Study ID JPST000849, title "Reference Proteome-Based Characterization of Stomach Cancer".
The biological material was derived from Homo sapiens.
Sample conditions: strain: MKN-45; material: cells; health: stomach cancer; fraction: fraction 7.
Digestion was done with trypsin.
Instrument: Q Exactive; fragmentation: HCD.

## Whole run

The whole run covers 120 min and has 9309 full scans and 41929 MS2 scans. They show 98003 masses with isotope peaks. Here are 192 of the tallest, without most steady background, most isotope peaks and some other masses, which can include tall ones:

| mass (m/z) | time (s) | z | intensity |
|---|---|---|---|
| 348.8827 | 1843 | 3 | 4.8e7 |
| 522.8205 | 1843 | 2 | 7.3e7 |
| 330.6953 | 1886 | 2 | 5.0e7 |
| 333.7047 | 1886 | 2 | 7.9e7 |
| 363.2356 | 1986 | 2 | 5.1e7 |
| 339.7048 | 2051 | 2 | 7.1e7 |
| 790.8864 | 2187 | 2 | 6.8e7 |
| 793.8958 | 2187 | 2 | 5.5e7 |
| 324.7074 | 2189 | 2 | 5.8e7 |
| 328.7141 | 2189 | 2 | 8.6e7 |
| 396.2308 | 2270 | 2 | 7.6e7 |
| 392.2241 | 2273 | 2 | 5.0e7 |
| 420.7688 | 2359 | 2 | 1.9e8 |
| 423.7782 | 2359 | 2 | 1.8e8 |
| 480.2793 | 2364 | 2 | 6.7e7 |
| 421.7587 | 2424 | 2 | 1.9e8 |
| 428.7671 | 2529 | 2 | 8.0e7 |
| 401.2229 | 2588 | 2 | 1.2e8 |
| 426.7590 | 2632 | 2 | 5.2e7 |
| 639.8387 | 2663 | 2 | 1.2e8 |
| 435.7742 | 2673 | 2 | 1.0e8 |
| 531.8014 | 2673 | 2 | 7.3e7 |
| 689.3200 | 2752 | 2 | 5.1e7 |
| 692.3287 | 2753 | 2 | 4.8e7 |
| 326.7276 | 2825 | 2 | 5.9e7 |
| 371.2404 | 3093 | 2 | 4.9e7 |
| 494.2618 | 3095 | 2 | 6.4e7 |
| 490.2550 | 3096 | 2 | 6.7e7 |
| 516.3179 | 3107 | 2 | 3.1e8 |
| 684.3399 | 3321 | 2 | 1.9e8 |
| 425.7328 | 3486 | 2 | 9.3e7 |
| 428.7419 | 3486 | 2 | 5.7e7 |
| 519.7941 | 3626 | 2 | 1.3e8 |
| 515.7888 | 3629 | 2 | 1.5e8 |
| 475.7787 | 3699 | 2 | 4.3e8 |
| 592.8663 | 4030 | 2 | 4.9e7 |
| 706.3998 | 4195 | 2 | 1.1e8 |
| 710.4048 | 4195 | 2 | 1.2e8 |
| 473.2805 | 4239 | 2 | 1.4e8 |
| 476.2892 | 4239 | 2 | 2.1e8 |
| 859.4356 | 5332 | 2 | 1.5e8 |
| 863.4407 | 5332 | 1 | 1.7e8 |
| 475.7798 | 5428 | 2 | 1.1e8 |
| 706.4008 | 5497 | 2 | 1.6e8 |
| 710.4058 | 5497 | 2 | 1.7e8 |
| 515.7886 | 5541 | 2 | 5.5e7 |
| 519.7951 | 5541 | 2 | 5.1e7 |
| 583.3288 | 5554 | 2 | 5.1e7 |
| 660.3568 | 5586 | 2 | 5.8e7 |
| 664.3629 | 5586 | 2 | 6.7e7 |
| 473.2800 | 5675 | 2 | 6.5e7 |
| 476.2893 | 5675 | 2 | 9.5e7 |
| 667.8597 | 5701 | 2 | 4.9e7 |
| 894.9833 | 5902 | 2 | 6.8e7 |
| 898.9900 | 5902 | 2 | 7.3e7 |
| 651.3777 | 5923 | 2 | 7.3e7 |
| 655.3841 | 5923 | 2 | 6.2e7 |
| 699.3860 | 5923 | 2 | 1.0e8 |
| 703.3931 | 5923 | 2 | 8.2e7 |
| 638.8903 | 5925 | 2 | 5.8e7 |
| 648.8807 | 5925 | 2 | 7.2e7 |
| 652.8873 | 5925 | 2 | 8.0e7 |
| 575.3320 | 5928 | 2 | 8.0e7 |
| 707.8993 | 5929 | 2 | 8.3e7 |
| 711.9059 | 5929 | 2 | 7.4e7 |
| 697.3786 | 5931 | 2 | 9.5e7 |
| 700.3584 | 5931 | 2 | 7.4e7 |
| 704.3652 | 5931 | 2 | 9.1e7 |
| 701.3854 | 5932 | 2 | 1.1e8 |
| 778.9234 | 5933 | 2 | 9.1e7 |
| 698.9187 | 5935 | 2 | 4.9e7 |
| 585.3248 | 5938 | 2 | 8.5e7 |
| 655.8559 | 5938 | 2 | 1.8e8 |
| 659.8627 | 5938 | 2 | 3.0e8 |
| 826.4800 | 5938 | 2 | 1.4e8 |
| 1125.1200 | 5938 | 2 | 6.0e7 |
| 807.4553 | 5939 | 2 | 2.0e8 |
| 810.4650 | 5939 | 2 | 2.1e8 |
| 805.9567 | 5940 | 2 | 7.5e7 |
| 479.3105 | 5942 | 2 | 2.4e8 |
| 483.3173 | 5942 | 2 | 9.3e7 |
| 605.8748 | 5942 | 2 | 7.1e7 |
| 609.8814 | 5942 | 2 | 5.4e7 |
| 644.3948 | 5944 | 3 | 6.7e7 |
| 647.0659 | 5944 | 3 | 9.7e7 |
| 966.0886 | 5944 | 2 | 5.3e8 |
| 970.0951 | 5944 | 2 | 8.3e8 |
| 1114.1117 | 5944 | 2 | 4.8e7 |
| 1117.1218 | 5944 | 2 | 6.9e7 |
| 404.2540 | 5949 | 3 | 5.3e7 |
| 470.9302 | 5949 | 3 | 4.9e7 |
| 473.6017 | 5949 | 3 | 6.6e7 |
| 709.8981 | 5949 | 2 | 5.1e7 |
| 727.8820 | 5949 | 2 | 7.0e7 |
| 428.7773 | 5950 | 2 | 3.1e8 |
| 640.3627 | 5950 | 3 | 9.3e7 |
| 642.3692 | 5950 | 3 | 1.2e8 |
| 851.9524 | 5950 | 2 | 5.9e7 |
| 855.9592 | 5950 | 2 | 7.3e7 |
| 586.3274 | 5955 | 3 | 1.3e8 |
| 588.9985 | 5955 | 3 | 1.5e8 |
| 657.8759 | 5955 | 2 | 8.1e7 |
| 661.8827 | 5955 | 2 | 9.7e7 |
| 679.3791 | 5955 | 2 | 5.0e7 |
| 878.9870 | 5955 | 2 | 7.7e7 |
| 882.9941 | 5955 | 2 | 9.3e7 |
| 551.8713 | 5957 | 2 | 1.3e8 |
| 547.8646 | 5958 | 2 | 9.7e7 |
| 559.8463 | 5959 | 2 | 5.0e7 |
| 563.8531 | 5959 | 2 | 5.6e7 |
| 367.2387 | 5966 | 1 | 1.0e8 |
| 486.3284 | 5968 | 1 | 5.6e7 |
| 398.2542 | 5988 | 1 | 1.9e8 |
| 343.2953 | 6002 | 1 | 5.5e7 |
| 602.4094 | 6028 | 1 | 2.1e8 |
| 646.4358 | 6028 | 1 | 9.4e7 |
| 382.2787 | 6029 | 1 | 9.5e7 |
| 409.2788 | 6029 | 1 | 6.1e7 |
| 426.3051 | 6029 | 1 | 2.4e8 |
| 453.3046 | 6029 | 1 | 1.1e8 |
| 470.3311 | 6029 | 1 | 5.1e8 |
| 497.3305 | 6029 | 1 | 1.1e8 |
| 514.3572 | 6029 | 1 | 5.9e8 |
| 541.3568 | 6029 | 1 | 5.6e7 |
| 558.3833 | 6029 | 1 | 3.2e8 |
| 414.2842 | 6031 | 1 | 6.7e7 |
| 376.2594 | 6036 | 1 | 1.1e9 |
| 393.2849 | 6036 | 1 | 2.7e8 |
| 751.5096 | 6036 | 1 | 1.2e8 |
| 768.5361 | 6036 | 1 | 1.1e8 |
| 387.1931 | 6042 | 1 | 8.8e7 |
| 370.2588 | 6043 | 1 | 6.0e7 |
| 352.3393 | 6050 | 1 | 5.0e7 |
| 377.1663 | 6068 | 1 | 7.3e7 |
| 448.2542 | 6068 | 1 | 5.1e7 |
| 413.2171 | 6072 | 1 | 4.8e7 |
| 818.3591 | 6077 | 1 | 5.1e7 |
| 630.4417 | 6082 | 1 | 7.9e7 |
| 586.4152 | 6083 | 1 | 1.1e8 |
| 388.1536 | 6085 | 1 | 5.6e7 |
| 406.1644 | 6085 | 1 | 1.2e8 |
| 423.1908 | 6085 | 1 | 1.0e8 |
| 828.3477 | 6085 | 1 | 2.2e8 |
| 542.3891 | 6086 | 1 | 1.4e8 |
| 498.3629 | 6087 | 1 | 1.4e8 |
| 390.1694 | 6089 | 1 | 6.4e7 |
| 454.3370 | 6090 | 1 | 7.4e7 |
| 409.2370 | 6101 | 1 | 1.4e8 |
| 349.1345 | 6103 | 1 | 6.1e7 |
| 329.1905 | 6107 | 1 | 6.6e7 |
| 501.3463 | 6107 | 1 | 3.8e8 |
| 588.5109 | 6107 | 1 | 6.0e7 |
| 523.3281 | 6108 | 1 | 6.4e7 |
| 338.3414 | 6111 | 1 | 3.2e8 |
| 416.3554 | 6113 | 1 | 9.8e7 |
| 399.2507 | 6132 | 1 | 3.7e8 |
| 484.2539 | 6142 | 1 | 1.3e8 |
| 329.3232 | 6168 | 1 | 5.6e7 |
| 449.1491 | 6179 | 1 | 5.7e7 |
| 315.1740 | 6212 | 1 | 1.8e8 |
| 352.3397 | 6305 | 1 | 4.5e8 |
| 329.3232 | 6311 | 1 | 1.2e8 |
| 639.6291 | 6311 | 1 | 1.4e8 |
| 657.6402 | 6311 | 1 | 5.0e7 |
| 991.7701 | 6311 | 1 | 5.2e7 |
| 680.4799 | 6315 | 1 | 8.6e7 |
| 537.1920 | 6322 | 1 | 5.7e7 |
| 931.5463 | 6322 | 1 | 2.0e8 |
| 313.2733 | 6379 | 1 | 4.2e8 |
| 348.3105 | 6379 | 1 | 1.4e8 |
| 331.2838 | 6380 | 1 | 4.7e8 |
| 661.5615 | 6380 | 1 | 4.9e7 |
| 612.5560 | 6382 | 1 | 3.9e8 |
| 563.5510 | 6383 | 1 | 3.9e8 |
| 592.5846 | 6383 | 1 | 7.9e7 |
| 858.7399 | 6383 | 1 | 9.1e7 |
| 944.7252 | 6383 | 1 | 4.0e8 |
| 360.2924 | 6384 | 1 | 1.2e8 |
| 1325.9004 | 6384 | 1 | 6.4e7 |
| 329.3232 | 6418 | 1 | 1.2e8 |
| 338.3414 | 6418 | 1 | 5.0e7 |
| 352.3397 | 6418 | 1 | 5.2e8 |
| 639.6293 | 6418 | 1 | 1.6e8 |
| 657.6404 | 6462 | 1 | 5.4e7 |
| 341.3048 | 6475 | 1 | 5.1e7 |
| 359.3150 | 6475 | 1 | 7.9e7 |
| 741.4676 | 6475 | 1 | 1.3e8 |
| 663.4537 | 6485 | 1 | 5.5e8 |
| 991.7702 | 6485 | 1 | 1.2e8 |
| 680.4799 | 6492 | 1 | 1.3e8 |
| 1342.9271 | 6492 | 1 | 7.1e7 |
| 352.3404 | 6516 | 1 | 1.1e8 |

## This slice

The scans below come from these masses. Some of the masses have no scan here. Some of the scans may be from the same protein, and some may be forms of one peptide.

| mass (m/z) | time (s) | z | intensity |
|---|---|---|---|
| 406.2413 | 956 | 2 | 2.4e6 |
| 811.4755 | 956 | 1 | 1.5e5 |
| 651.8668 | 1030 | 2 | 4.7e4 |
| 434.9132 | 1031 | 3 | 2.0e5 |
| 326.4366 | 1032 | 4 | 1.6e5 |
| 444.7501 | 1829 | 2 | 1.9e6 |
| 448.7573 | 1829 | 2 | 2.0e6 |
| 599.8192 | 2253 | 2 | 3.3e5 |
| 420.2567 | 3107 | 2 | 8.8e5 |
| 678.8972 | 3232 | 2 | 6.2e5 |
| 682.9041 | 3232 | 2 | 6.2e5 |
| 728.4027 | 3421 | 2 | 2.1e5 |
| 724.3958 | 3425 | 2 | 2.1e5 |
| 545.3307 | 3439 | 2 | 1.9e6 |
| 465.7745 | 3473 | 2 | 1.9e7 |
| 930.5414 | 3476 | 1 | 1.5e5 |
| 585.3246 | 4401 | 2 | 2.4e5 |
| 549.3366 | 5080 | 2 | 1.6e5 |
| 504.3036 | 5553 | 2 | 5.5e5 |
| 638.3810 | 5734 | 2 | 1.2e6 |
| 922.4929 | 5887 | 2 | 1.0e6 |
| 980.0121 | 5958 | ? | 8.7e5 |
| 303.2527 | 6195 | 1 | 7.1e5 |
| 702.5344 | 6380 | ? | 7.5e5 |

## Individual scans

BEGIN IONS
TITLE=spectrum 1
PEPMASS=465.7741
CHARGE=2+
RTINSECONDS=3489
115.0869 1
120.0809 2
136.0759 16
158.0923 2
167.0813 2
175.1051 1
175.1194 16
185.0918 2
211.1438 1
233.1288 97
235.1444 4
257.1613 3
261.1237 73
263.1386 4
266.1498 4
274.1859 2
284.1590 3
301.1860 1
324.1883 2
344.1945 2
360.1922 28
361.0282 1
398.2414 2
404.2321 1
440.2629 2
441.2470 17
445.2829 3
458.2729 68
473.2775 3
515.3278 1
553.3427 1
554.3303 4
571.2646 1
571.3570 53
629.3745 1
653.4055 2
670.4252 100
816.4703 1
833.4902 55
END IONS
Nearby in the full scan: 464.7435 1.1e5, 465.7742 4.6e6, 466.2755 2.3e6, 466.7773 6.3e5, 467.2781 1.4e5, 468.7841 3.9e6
Peptide candidates:
- PYVLPSVR (prob. 99%)
Protein: Aspartate aminotransferase, mitochondrial (GOT2, P00505)
Annotation: 136.0759 = imm. Y; 158.0923 = y1-NH3; 167.0813 = int. PS-H2O; 175.1194 = y1; 185.0918 = int. PS; 211.1438 = int. LP; 233.1288 = a2; 235.1444 = int. YV-CO; 257.1613 = y2-NH3; 261.1237 = b2; 263.1386 = int. YV; 266.1498 = int. PSV-H2O; 274.1859 = y2; 284.1590 = int. PSV; 344.1945 = y3-NH3; 360.1922 = b3; 440.2629 = y4-H2O; 441.2470 = y4-NH3; 445.2829 = a4; 458.2729 = y4; 473.2775 = b4; 553.3427 = y5-H2O; 554.3303 = y5-NH3; 571.3570 = y5; 653.4055 = y6-NH3; 670.4252 = y6; 816.4703 = y7-NH3; 833.4902 = y7

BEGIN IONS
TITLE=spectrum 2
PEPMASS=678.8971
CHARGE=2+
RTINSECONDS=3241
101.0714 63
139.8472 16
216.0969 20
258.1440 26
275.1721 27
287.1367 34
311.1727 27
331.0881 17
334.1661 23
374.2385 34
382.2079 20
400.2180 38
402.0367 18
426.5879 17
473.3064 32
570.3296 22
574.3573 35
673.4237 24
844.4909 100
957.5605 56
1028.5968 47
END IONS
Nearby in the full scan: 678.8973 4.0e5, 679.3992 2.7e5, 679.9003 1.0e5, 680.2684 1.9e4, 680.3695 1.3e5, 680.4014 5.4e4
Peptide candidates:
- LSQALGNVTVVQK (prob. 99%)
Protein: ATP-dependent (S)-NAD(P)H-hydrate dehydratase (NAXD, Q8IW45)
Annotation: 101.0714 = imm. Q; 216.0969 = int. SQ; 258.1440 = y2-NH3; 275.1721 = y2; 287.1367 = int. SQA; 311.1727 = b3-H2O; 374.2385 = y3; 382.2079 = b4-H2O; 400.2180 = b4; 473.3064 = y4; 570.3296 = b6; 574.3573 = y5; 673.4237 = y6; 844.4909 = y8; 957.5605 = y9; 1028.5968 = y10

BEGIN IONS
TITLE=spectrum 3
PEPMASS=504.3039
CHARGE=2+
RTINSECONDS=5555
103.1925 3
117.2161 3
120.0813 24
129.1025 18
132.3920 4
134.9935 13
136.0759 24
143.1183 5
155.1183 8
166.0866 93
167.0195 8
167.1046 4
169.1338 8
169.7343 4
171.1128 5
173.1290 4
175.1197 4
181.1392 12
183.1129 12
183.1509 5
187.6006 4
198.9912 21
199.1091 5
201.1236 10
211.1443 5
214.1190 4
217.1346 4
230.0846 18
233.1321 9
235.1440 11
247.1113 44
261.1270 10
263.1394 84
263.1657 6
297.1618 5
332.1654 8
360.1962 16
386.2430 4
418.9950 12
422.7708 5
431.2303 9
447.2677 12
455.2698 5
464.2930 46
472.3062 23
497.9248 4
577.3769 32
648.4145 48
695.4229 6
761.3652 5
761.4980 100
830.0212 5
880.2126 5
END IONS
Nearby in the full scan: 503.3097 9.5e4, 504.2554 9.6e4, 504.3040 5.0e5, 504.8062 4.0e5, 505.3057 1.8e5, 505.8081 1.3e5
Peptide candidates:
- VM(ox)LALPSVR(+6) (prob. 99%)
Protein: Protein phosphatase 1 regulatory subunit 7 (PPP1R7, Q15435)
Annotation: 181.1392 = y1; 183.1129 = b2-CH4SO; 247.1113 = b2; 332.1654 = int. M(ox)LA; 360.1962 = b3; 431.2303 = b4; 447.2677 = y4-NH3; 464.2930 = y4; 472.3062 = precursor-CH4SO^2+; 577.3769 = y5; 648.4145 = y6; 761.4980 = y7

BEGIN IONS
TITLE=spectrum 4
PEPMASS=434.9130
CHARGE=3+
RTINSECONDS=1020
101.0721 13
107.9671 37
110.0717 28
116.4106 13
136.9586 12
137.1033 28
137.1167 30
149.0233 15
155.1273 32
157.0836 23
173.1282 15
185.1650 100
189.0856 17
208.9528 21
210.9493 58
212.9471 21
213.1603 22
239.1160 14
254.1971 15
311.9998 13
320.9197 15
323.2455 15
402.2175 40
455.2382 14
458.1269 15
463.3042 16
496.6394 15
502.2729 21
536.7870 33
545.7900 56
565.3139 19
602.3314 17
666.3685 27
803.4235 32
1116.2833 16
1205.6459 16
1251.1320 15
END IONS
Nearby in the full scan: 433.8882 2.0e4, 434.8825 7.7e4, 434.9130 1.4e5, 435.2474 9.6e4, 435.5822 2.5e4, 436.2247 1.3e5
Peptide candidates:
- VLSTVHTHSSVK(+8) (prob. 99%)
Protein: Aminoacyl tRNA synthase complex-interacting multifunctional protein 2 (AIMP2, Q13155)
Annotation: 110.0717 = imm. H; 137.1167 = y1-H2O; 155.1273 = y1; 185.1650 = a2; 189.0856 = int. ST; 213.1603 = b2; 239.1160 = int. HT; 254.1971 = y2; 402.2175 = y7^2+; 502.2729 = y9^2+; 536.7870 = y10-H2O^2+; 545.7900 = y10^2+; 565.3139 = y5; 602.3314 = y11^2+; 666.3685 = y6; 803.4235 = y7

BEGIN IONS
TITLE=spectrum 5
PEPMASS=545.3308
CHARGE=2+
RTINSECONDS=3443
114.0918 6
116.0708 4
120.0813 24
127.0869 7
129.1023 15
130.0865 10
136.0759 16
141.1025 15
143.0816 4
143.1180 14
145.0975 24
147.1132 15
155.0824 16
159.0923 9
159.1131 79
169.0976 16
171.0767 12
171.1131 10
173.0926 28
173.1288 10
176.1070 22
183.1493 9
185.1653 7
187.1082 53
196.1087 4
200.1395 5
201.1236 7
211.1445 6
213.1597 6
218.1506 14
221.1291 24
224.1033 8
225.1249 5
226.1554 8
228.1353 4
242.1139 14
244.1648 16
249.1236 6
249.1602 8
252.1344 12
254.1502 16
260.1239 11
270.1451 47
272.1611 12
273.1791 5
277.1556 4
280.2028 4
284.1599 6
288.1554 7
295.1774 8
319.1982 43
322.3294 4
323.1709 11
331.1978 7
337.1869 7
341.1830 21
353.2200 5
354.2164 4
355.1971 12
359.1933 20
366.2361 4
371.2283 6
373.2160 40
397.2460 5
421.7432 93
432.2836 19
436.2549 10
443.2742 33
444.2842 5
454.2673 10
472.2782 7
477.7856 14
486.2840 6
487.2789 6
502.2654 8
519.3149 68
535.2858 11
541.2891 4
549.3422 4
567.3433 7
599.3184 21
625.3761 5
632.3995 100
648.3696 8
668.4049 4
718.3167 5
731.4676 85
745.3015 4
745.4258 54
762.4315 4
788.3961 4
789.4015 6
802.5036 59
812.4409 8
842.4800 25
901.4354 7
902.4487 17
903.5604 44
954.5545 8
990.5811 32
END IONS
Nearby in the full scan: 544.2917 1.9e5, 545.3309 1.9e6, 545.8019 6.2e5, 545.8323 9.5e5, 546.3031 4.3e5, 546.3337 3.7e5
Peptide candidates:
- VSTAVLSITAK (prob. 99%)
Protein: 26S proteasome non-ATPase regulatory subunit 1 (PSMD1, Q99460)
Annotation: 129.1023 = y1-H2O; 130.0865 = y1-NH3; 143.1180 = int. AV-CO; 145.0975 = int. TA-CO; 147.1132 = y1; 155.0824 = int. TA-H2O; 159.1131 = a2; 169.0976 = b2-H2O; 171.1131 = int. AV; 173.0926 = int. TA; 185.1653 = int. VL-CO; 187.1082 = b2; 200.1395 = y2-H2O; 201.1236 = y2-NH3; 213.1597 = int. VL; 218.1506 = y2; 242.1139 = int. STA-H2O; 254.1502 = int. TAV-H2O; 260.1239 = int. STA; 270.1451 = b3-H2O; 272.1611 = int. TAV; 288.1554 = b3; 319.1982 = y3; 331.1978 = a4; 341.1830 = b4-H2O; 359.1933 = b4; 366.2361 = y7^2+; 371.2283 = int. AVLS; 432.2836 = y4; 443.2742 = y9-H2O^2+; 487.2789 = y10-NH3^2+; 519.3149 = y5; 632.3995 = y6; 731.4676 = y7; 802.5036 = y8; 903.5604 = y9; 990.5811 = y10

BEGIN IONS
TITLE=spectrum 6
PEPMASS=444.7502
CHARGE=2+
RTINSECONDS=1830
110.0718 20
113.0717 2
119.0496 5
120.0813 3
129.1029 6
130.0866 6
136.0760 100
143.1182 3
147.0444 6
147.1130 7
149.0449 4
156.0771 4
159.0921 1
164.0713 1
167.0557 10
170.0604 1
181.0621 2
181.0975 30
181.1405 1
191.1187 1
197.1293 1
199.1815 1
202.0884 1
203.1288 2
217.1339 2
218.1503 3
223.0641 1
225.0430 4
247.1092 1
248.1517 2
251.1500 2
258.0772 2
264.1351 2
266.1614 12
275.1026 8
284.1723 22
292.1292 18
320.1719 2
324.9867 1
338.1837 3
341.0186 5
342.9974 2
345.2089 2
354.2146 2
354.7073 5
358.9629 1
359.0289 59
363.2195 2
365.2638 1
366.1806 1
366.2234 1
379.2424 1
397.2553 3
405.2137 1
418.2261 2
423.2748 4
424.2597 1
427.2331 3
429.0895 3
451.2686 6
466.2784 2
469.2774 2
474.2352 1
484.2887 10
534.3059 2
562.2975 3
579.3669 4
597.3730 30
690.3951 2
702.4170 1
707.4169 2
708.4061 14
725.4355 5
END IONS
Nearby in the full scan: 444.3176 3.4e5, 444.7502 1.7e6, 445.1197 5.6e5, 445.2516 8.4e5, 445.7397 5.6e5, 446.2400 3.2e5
Peptide candidates:
- YQLSIHK (prob. 99%)
Protein: Sodium/potassium-transporting ATPase subunit alpha-1 (ATP1A1, P05023)
Annotation: 110.0718 = imm. H; 129.1029 = y1-H2O; 130.0866 = y1-NH3; 136.0760 = imm. Y; 147.1130 = y1; 251.1500 = int. IH; 264.1351 = a2; 266.1614 = y2-H2O; 275.1026 = b2-NH3; 284.1723 = y2; 292.1292 = b2; 320.1719 = int. SIH-H2O; 338.1837 = int. SIH; 354.2146 = y6-H2O^2+; 354.7073 = y6-NH3^2+; 363.2195 = y6^2+; 397.2553 = y3; 405.2137 = b3; 451.2686 = int. LSIH; 466.2784 = y4-H2O; 474.2352 = b4-H2O; 484.2887 = y4; 579.3669 = y5-H2O; 597.3730 = y5; 707.4169 = y6-H2O; 708.4061 = y6-NH3; 725.4355 = y6

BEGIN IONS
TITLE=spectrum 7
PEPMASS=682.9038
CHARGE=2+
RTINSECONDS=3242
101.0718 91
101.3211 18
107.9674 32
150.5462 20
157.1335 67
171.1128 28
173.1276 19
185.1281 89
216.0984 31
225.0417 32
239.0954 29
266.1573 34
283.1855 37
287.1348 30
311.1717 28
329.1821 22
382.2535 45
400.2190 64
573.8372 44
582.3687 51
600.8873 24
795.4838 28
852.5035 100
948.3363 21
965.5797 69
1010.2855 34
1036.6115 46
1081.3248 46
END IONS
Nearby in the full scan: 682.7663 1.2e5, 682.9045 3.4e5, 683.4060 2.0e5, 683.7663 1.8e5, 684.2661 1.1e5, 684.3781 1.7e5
Relative to scan 2, this peptide measures about 8.01 Da heavier. Recurring here: scan 2's b4. Shifted by that mass: that scan's y2 to 283.1855, y3 to 382.2535, y5 to 582.3687, y8 to 852.5035, y9 to 965.5797.
Peptide candidates:
- LSQALGNVTVVQK(+8) (prob. 99%)
Protein: ATP-dependent (S)-NAD(P)H-hydrate dehydratase (NAXD, Q8IW45)
Annotation: 101.0718 = imm. Q; 157.1335 = int. AL-CO; 171.1128 = int. LG; 173.1276 = a2; 185.1281 = int. AL; 216.0984 = int. SQ; 266.1573 = y2-NH3; 283.1855 = y2; 287.1348 = int. SQA; 311.1717 = b3-H2O; 329.1821 = b3; 382.2535 = y3; 400.2190 = b4; 573.8372 = y11-H2O^2+; 582.3687 = y5; 795.4838 = y7; 852.5035 = y8; 965.5797 = y9

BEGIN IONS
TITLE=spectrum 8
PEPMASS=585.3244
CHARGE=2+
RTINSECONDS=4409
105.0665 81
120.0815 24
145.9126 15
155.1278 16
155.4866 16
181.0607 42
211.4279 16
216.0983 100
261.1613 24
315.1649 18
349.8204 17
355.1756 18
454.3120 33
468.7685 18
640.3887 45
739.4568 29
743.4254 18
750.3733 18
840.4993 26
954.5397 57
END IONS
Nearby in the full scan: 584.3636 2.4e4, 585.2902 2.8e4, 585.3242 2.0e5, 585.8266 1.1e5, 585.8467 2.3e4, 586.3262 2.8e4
Peptide candidates:
- SQNTVWSVIK(+8) (prob. 99%)
Protein: Mitochondrial ornithine transporter 1 (SLC25A15, Q9Y619)
Annotation: 155.1278 = y1; 216.0983 = b2; 315.1649 = int. NTV; 454.3120 = y4; 468.7685 = y8-H2O^2+; 640.3887 = y5; 739.4568 = y6; 840.4993 = y7; 954.5397 = y8

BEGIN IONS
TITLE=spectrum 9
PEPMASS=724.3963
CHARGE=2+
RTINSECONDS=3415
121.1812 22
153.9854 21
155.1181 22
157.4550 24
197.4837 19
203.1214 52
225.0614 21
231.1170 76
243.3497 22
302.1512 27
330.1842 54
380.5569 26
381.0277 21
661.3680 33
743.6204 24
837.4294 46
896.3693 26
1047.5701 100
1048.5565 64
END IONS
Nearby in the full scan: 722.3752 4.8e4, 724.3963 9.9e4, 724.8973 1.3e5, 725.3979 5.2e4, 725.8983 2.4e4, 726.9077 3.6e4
Peptide candidates:
- VMVAPISGSVTTGTK (prob. 90%)
Protein: Nucleosome-remodeling factor subunit BPTF (BPTF, Q12830)
Annotation: 203.1214 = a2; 231.1170 = b2; 302.1512 = int. MVA; 330.1842 = b3; 837.4294 = y9; 1047.5701 = y11

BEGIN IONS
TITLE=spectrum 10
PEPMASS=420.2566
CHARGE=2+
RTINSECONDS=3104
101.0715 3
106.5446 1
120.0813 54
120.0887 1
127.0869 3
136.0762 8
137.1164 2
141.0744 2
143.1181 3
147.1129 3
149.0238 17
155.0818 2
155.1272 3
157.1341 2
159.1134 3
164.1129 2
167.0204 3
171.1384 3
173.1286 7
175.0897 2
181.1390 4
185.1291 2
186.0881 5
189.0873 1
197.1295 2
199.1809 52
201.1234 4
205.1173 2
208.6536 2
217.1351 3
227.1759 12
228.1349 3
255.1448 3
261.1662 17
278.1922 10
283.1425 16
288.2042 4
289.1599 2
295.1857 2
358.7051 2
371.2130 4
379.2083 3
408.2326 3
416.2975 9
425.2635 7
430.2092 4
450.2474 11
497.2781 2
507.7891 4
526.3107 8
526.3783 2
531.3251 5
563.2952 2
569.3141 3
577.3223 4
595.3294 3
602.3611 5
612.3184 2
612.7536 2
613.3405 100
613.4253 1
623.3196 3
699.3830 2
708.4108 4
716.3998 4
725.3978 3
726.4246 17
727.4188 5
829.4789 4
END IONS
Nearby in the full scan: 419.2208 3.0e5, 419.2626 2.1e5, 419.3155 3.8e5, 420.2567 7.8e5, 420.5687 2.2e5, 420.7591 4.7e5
Peptide candidates:
- LLSTFPR(+6) (prob. 99%)
Protein: FAS-associated factor 1 (FAF1, Q9UNN5)
Annotation: 120.0813 = imm. F; 164.1129 = y1-NH3; 173.1286 = int. LS-CO; 181.1390 = y1; 189.0873 = int. ST; 199.1809 = a2; 201.1234 = int. LS; 227.1759 = b2; 255.1448 = y4-NH3^2+; 261.1662 = y2-NH3; 278.1922 = y2; 408.2326 = y3-NH3; 425.2635 = y3; 526.3107 = y4; 595.3294 = y5-H2O; 613.3405 = y5; 708.4108 = y6-H2O; 726.4246 = y6

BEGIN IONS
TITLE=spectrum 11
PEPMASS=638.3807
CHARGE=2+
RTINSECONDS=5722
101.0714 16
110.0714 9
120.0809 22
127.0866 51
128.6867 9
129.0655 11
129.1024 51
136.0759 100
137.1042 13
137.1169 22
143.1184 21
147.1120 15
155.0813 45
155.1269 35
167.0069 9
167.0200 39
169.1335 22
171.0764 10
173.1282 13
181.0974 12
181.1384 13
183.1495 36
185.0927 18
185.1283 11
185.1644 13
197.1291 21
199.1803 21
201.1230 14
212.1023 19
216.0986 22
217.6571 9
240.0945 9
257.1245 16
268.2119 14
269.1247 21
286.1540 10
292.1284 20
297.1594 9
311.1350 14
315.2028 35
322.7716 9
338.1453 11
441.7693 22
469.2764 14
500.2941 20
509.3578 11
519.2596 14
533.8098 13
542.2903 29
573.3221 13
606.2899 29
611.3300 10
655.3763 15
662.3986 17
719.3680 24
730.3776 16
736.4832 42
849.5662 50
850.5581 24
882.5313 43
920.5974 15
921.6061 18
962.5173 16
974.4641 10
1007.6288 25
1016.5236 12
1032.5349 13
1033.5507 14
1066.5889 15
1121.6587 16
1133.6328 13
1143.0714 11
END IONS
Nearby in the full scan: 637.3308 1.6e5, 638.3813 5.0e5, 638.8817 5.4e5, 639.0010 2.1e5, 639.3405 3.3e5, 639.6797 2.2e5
Peptide candidates:
- GPNSALVQQLIK(+8) (prob. 99%)
Protein: Serine/threonine-protein phosphatase 6 regulatory subunit 3 (PPP6R3, Q5H9R7)
Annotation: 101.0714 = imm. Q; 127.0866 = a2; 137.1169 = y1-H2O; 155.0813 = b2; 155.1269 = y1; 268.2119 = y2; 269.1247 = b3; 338.1453 = b4-H2O; 469.2764 = int. LVQQ; 509.3578 = y4; 736.4832 = y6; 849.5662 = y7; 920.5974 = y8; 921.6061 = y8 M+1; 1007.6288 = y9; 1121.6587 = y10

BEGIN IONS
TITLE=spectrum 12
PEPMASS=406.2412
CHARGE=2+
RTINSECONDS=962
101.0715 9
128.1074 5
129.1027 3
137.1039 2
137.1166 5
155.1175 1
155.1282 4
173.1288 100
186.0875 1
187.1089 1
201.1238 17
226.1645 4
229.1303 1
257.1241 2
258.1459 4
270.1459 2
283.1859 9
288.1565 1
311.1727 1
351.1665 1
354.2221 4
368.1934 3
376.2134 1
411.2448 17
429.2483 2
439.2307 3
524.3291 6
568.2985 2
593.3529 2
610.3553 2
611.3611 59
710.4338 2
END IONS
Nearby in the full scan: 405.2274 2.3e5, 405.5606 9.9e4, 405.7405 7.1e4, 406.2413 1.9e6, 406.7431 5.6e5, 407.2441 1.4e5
Peptide candidates:
- TVSLGAGAK(+8) (prob. 99%)
Protein: Nucleophosmin (NPM1, P06748)
Annotation: 137.1166 = y1-H2O; 155.1282 = y1; 173.1288 = a2; 186.0875 = int. GAG; 187.1089 = int. VS; 201.1238 = b2; 226.1645 = y2; 257.1241 = int. GAGA; 258.1459 = int. SLG; 270.1459 = b3-H2O; 283.1859 = y3; 288.1565 = b3; 354.2221 = y4; 411.2448 = y5; 524.3291 = y6; 593.3529 = y7-H2O; 611.3611 = y7; 710.4338 = y8

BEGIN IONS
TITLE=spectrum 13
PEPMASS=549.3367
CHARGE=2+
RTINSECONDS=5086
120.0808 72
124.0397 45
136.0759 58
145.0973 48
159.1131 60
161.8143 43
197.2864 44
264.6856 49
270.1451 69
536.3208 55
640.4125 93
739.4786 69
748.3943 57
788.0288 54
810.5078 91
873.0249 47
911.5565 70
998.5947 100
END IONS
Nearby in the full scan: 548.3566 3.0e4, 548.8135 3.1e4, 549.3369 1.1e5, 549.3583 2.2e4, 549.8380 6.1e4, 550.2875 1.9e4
Against scan 5, this peptide measures about 8.01 Da heavier. Shifted by that mass: that scan's y6 to 640.4125, y7 to 739.4786, y8 to 810.5078, y9 to 911.5565, y10 to 998.5947.
Peptide candidates:
- VSTAVLSITAK(+8) (prob. 99%)
Protein: 26S proteasome non-ATPase regulatory subunit 1 (PSMD1, Q99460)
Annotation: 159.1131 = a2; 270.1451 = b3-H2O; 640.4125 = y6; 739.4786 = y7; 810.5078 = y8; 911.5565 = y9; 998.5947 = y10

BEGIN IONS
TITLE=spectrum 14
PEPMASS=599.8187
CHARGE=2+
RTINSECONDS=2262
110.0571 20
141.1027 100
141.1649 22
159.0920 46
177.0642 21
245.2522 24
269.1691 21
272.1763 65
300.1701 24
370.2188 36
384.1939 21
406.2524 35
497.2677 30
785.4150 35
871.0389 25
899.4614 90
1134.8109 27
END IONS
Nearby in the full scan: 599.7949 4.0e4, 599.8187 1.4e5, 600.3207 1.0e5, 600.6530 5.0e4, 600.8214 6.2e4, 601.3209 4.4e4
Peptide candidates:
- IWNSSLQTNK(+8) (prob. 80%)
- anything else (prob. 20%)
Protein: Carnitine O-acetyltransferase (CRAT, P43155), if the peptide is right
Annotation: 159.0920 = imm. W; 269.1691 = y2; 272.1763 = a2; 300.1701 = b2; 370.2188 = y3; 785.4150 = y7; 899.4614 = y8

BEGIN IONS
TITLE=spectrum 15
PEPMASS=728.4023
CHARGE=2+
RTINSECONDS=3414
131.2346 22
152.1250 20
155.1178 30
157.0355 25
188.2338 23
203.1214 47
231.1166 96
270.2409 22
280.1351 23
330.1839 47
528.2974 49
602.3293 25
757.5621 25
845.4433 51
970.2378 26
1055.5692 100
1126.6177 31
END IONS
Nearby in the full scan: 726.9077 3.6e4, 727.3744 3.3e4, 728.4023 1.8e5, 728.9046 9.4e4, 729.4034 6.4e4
Compared with scan 9, this peptide measures about 8.01 Da heavier. The peaks in common include that scan's b2 and b3. Moved by the same mass: that scan's y9 to 845.4433, y11 to 1055.5692.
Peptide candidates:
- VMVAPISGSVTTGTK(+8) (prob. 90%)
Protein: Nucleosome-remodeling factor subunit BPTF (BPTF, Q12830)
Annotation: 203.1214 = a2; 231.1166 = b2; 330.1839 = b3; 528.2974 = y11^2+; 845.4433 = y9; 1055.5692 = y11; 1126.6177 = y12

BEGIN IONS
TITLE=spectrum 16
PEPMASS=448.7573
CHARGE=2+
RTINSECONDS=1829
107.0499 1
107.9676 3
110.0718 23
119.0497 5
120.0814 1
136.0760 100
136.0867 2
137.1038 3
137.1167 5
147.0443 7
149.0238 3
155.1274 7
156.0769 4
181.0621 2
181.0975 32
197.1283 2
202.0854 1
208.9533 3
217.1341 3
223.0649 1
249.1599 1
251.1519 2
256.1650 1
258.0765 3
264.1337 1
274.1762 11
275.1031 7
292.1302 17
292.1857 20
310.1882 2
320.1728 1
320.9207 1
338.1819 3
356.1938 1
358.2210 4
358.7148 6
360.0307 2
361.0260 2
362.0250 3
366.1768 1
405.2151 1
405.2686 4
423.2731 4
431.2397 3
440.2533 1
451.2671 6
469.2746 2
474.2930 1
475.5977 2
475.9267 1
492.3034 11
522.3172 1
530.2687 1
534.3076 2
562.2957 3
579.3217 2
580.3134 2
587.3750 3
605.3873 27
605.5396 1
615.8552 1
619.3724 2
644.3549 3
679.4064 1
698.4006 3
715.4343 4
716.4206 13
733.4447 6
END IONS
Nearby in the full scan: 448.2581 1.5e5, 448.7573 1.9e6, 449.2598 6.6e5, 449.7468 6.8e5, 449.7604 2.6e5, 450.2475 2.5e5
Relative to scan 6, the neutral mass is about 8.01 Da heavier. Recurring here: scan 6's b2 and b3. Shifted by that mass: that scan's y1 to 155.1274, y2 to 292.1857, y3 to 405.2686, y4 to 492.3034, y5 to 605.3873.
Peptide candidates:
- YQLSIHK(+8) (prob. 99%)
Protein: Sodium/potassium-transporting ATPase subunit alpha-1 (ATP1A1, P05023)
Annotation: 110.0718 = imm. H; 136.0760 = imm. Y; 137.1167 = y1-H2O; 155.1274 = y1; 251.1519 = int. IH; 264.1337 = a2; 274.1762 = y2-H2O; 275.1031 = b2-NH3; 292.1302 = b2; 292.1857 = y2; 320.1728 = int. SIH-H2O; 338.1819 = int. SIH; 358.2210 = y6-H2O^2+; 358.7148 = y6-NH3^2+; 405.2151 = b3; 405.2686 = y3; 451.2671 = int. LSIH; 474.2930 = y4-H2O; 492.3034 = y4; 587.3750 = y5-H2O; 605.3873 = y5; 715.4343 = y6-H2O; 716.4206 = y6-NH3; 733.4447 = y6

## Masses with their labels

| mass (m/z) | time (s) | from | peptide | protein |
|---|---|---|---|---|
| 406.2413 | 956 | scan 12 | TVSLGAGAK(+8) | NPM1 |
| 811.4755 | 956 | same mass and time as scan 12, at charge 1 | TVSLGAGAK(+8) | NPM1 |
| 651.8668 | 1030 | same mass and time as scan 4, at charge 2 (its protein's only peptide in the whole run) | VLSTVHTHSSVK(+8) | AIMP2 (rests on one peptide) |
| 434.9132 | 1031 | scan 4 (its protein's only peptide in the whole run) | VLSTVHTHSSVK(+8) | AIMP2 (rests on one peptide) |
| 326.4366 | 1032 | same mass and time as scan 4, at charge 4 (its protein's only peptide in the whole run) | VLSTVHTHSSVK(+8) | AIMP2 (rests on one peptide) |
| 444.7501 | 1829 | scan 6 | YQLSIHK | ATP1A1 |
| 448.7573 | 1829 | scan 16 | YQLSIHK(+8) | ATP1A1 |
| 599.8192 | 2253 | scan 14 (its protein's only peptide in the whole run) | IWNSSLQTNK(+8) (uncertain) | CRAT, if the peptide is right (rests on one peptide) |
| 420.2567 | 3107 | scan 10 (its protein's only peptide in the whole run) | LLSTFPR(+6) | FAF1 (rests on one peptide) |
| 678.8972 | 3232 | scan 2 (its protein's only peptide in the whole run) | LSQALGNVTVVQK | NAXD (rests on one peptide) |
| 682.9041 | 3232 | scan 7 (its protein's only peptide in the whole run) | LSQALGNVTVVQK(+8) | NAXD (rests on one peptide) |
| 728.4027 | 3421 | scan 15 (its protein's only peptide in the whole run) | VMVAPISGSVTTGTK(+8) | BPTF (rests on one peptide) |
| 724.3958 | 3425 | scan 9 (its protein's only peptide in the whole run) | VMVAPISGSVTTGTK | BPTF (rests on one peptide) |
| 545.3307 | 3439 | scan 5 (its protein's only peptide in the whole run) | VSTAVLSITAK | PSMD1 (rests on one peptide) |
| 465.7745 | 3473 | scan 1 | PYVLPSVR | GOT2 |
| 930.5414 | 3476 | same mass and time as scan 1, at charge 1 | PYVLPSVR | GOT2 |
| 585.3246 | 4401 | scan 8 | SQNTVWSVIK(+8) | SLC25A15 |
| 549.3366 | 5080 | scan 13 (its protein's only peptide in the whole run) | VSTAVLSITAK(+8) | PSMD1 (rests on one peptide) |
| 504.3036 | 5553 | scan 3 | VM(ox)LALPSVR(+6) | PPP1R7 |
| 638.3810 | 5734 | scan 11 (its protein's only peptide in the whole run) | GPNSALVQQLIK(+8) | PPP6R3 (rests on one peptide) |
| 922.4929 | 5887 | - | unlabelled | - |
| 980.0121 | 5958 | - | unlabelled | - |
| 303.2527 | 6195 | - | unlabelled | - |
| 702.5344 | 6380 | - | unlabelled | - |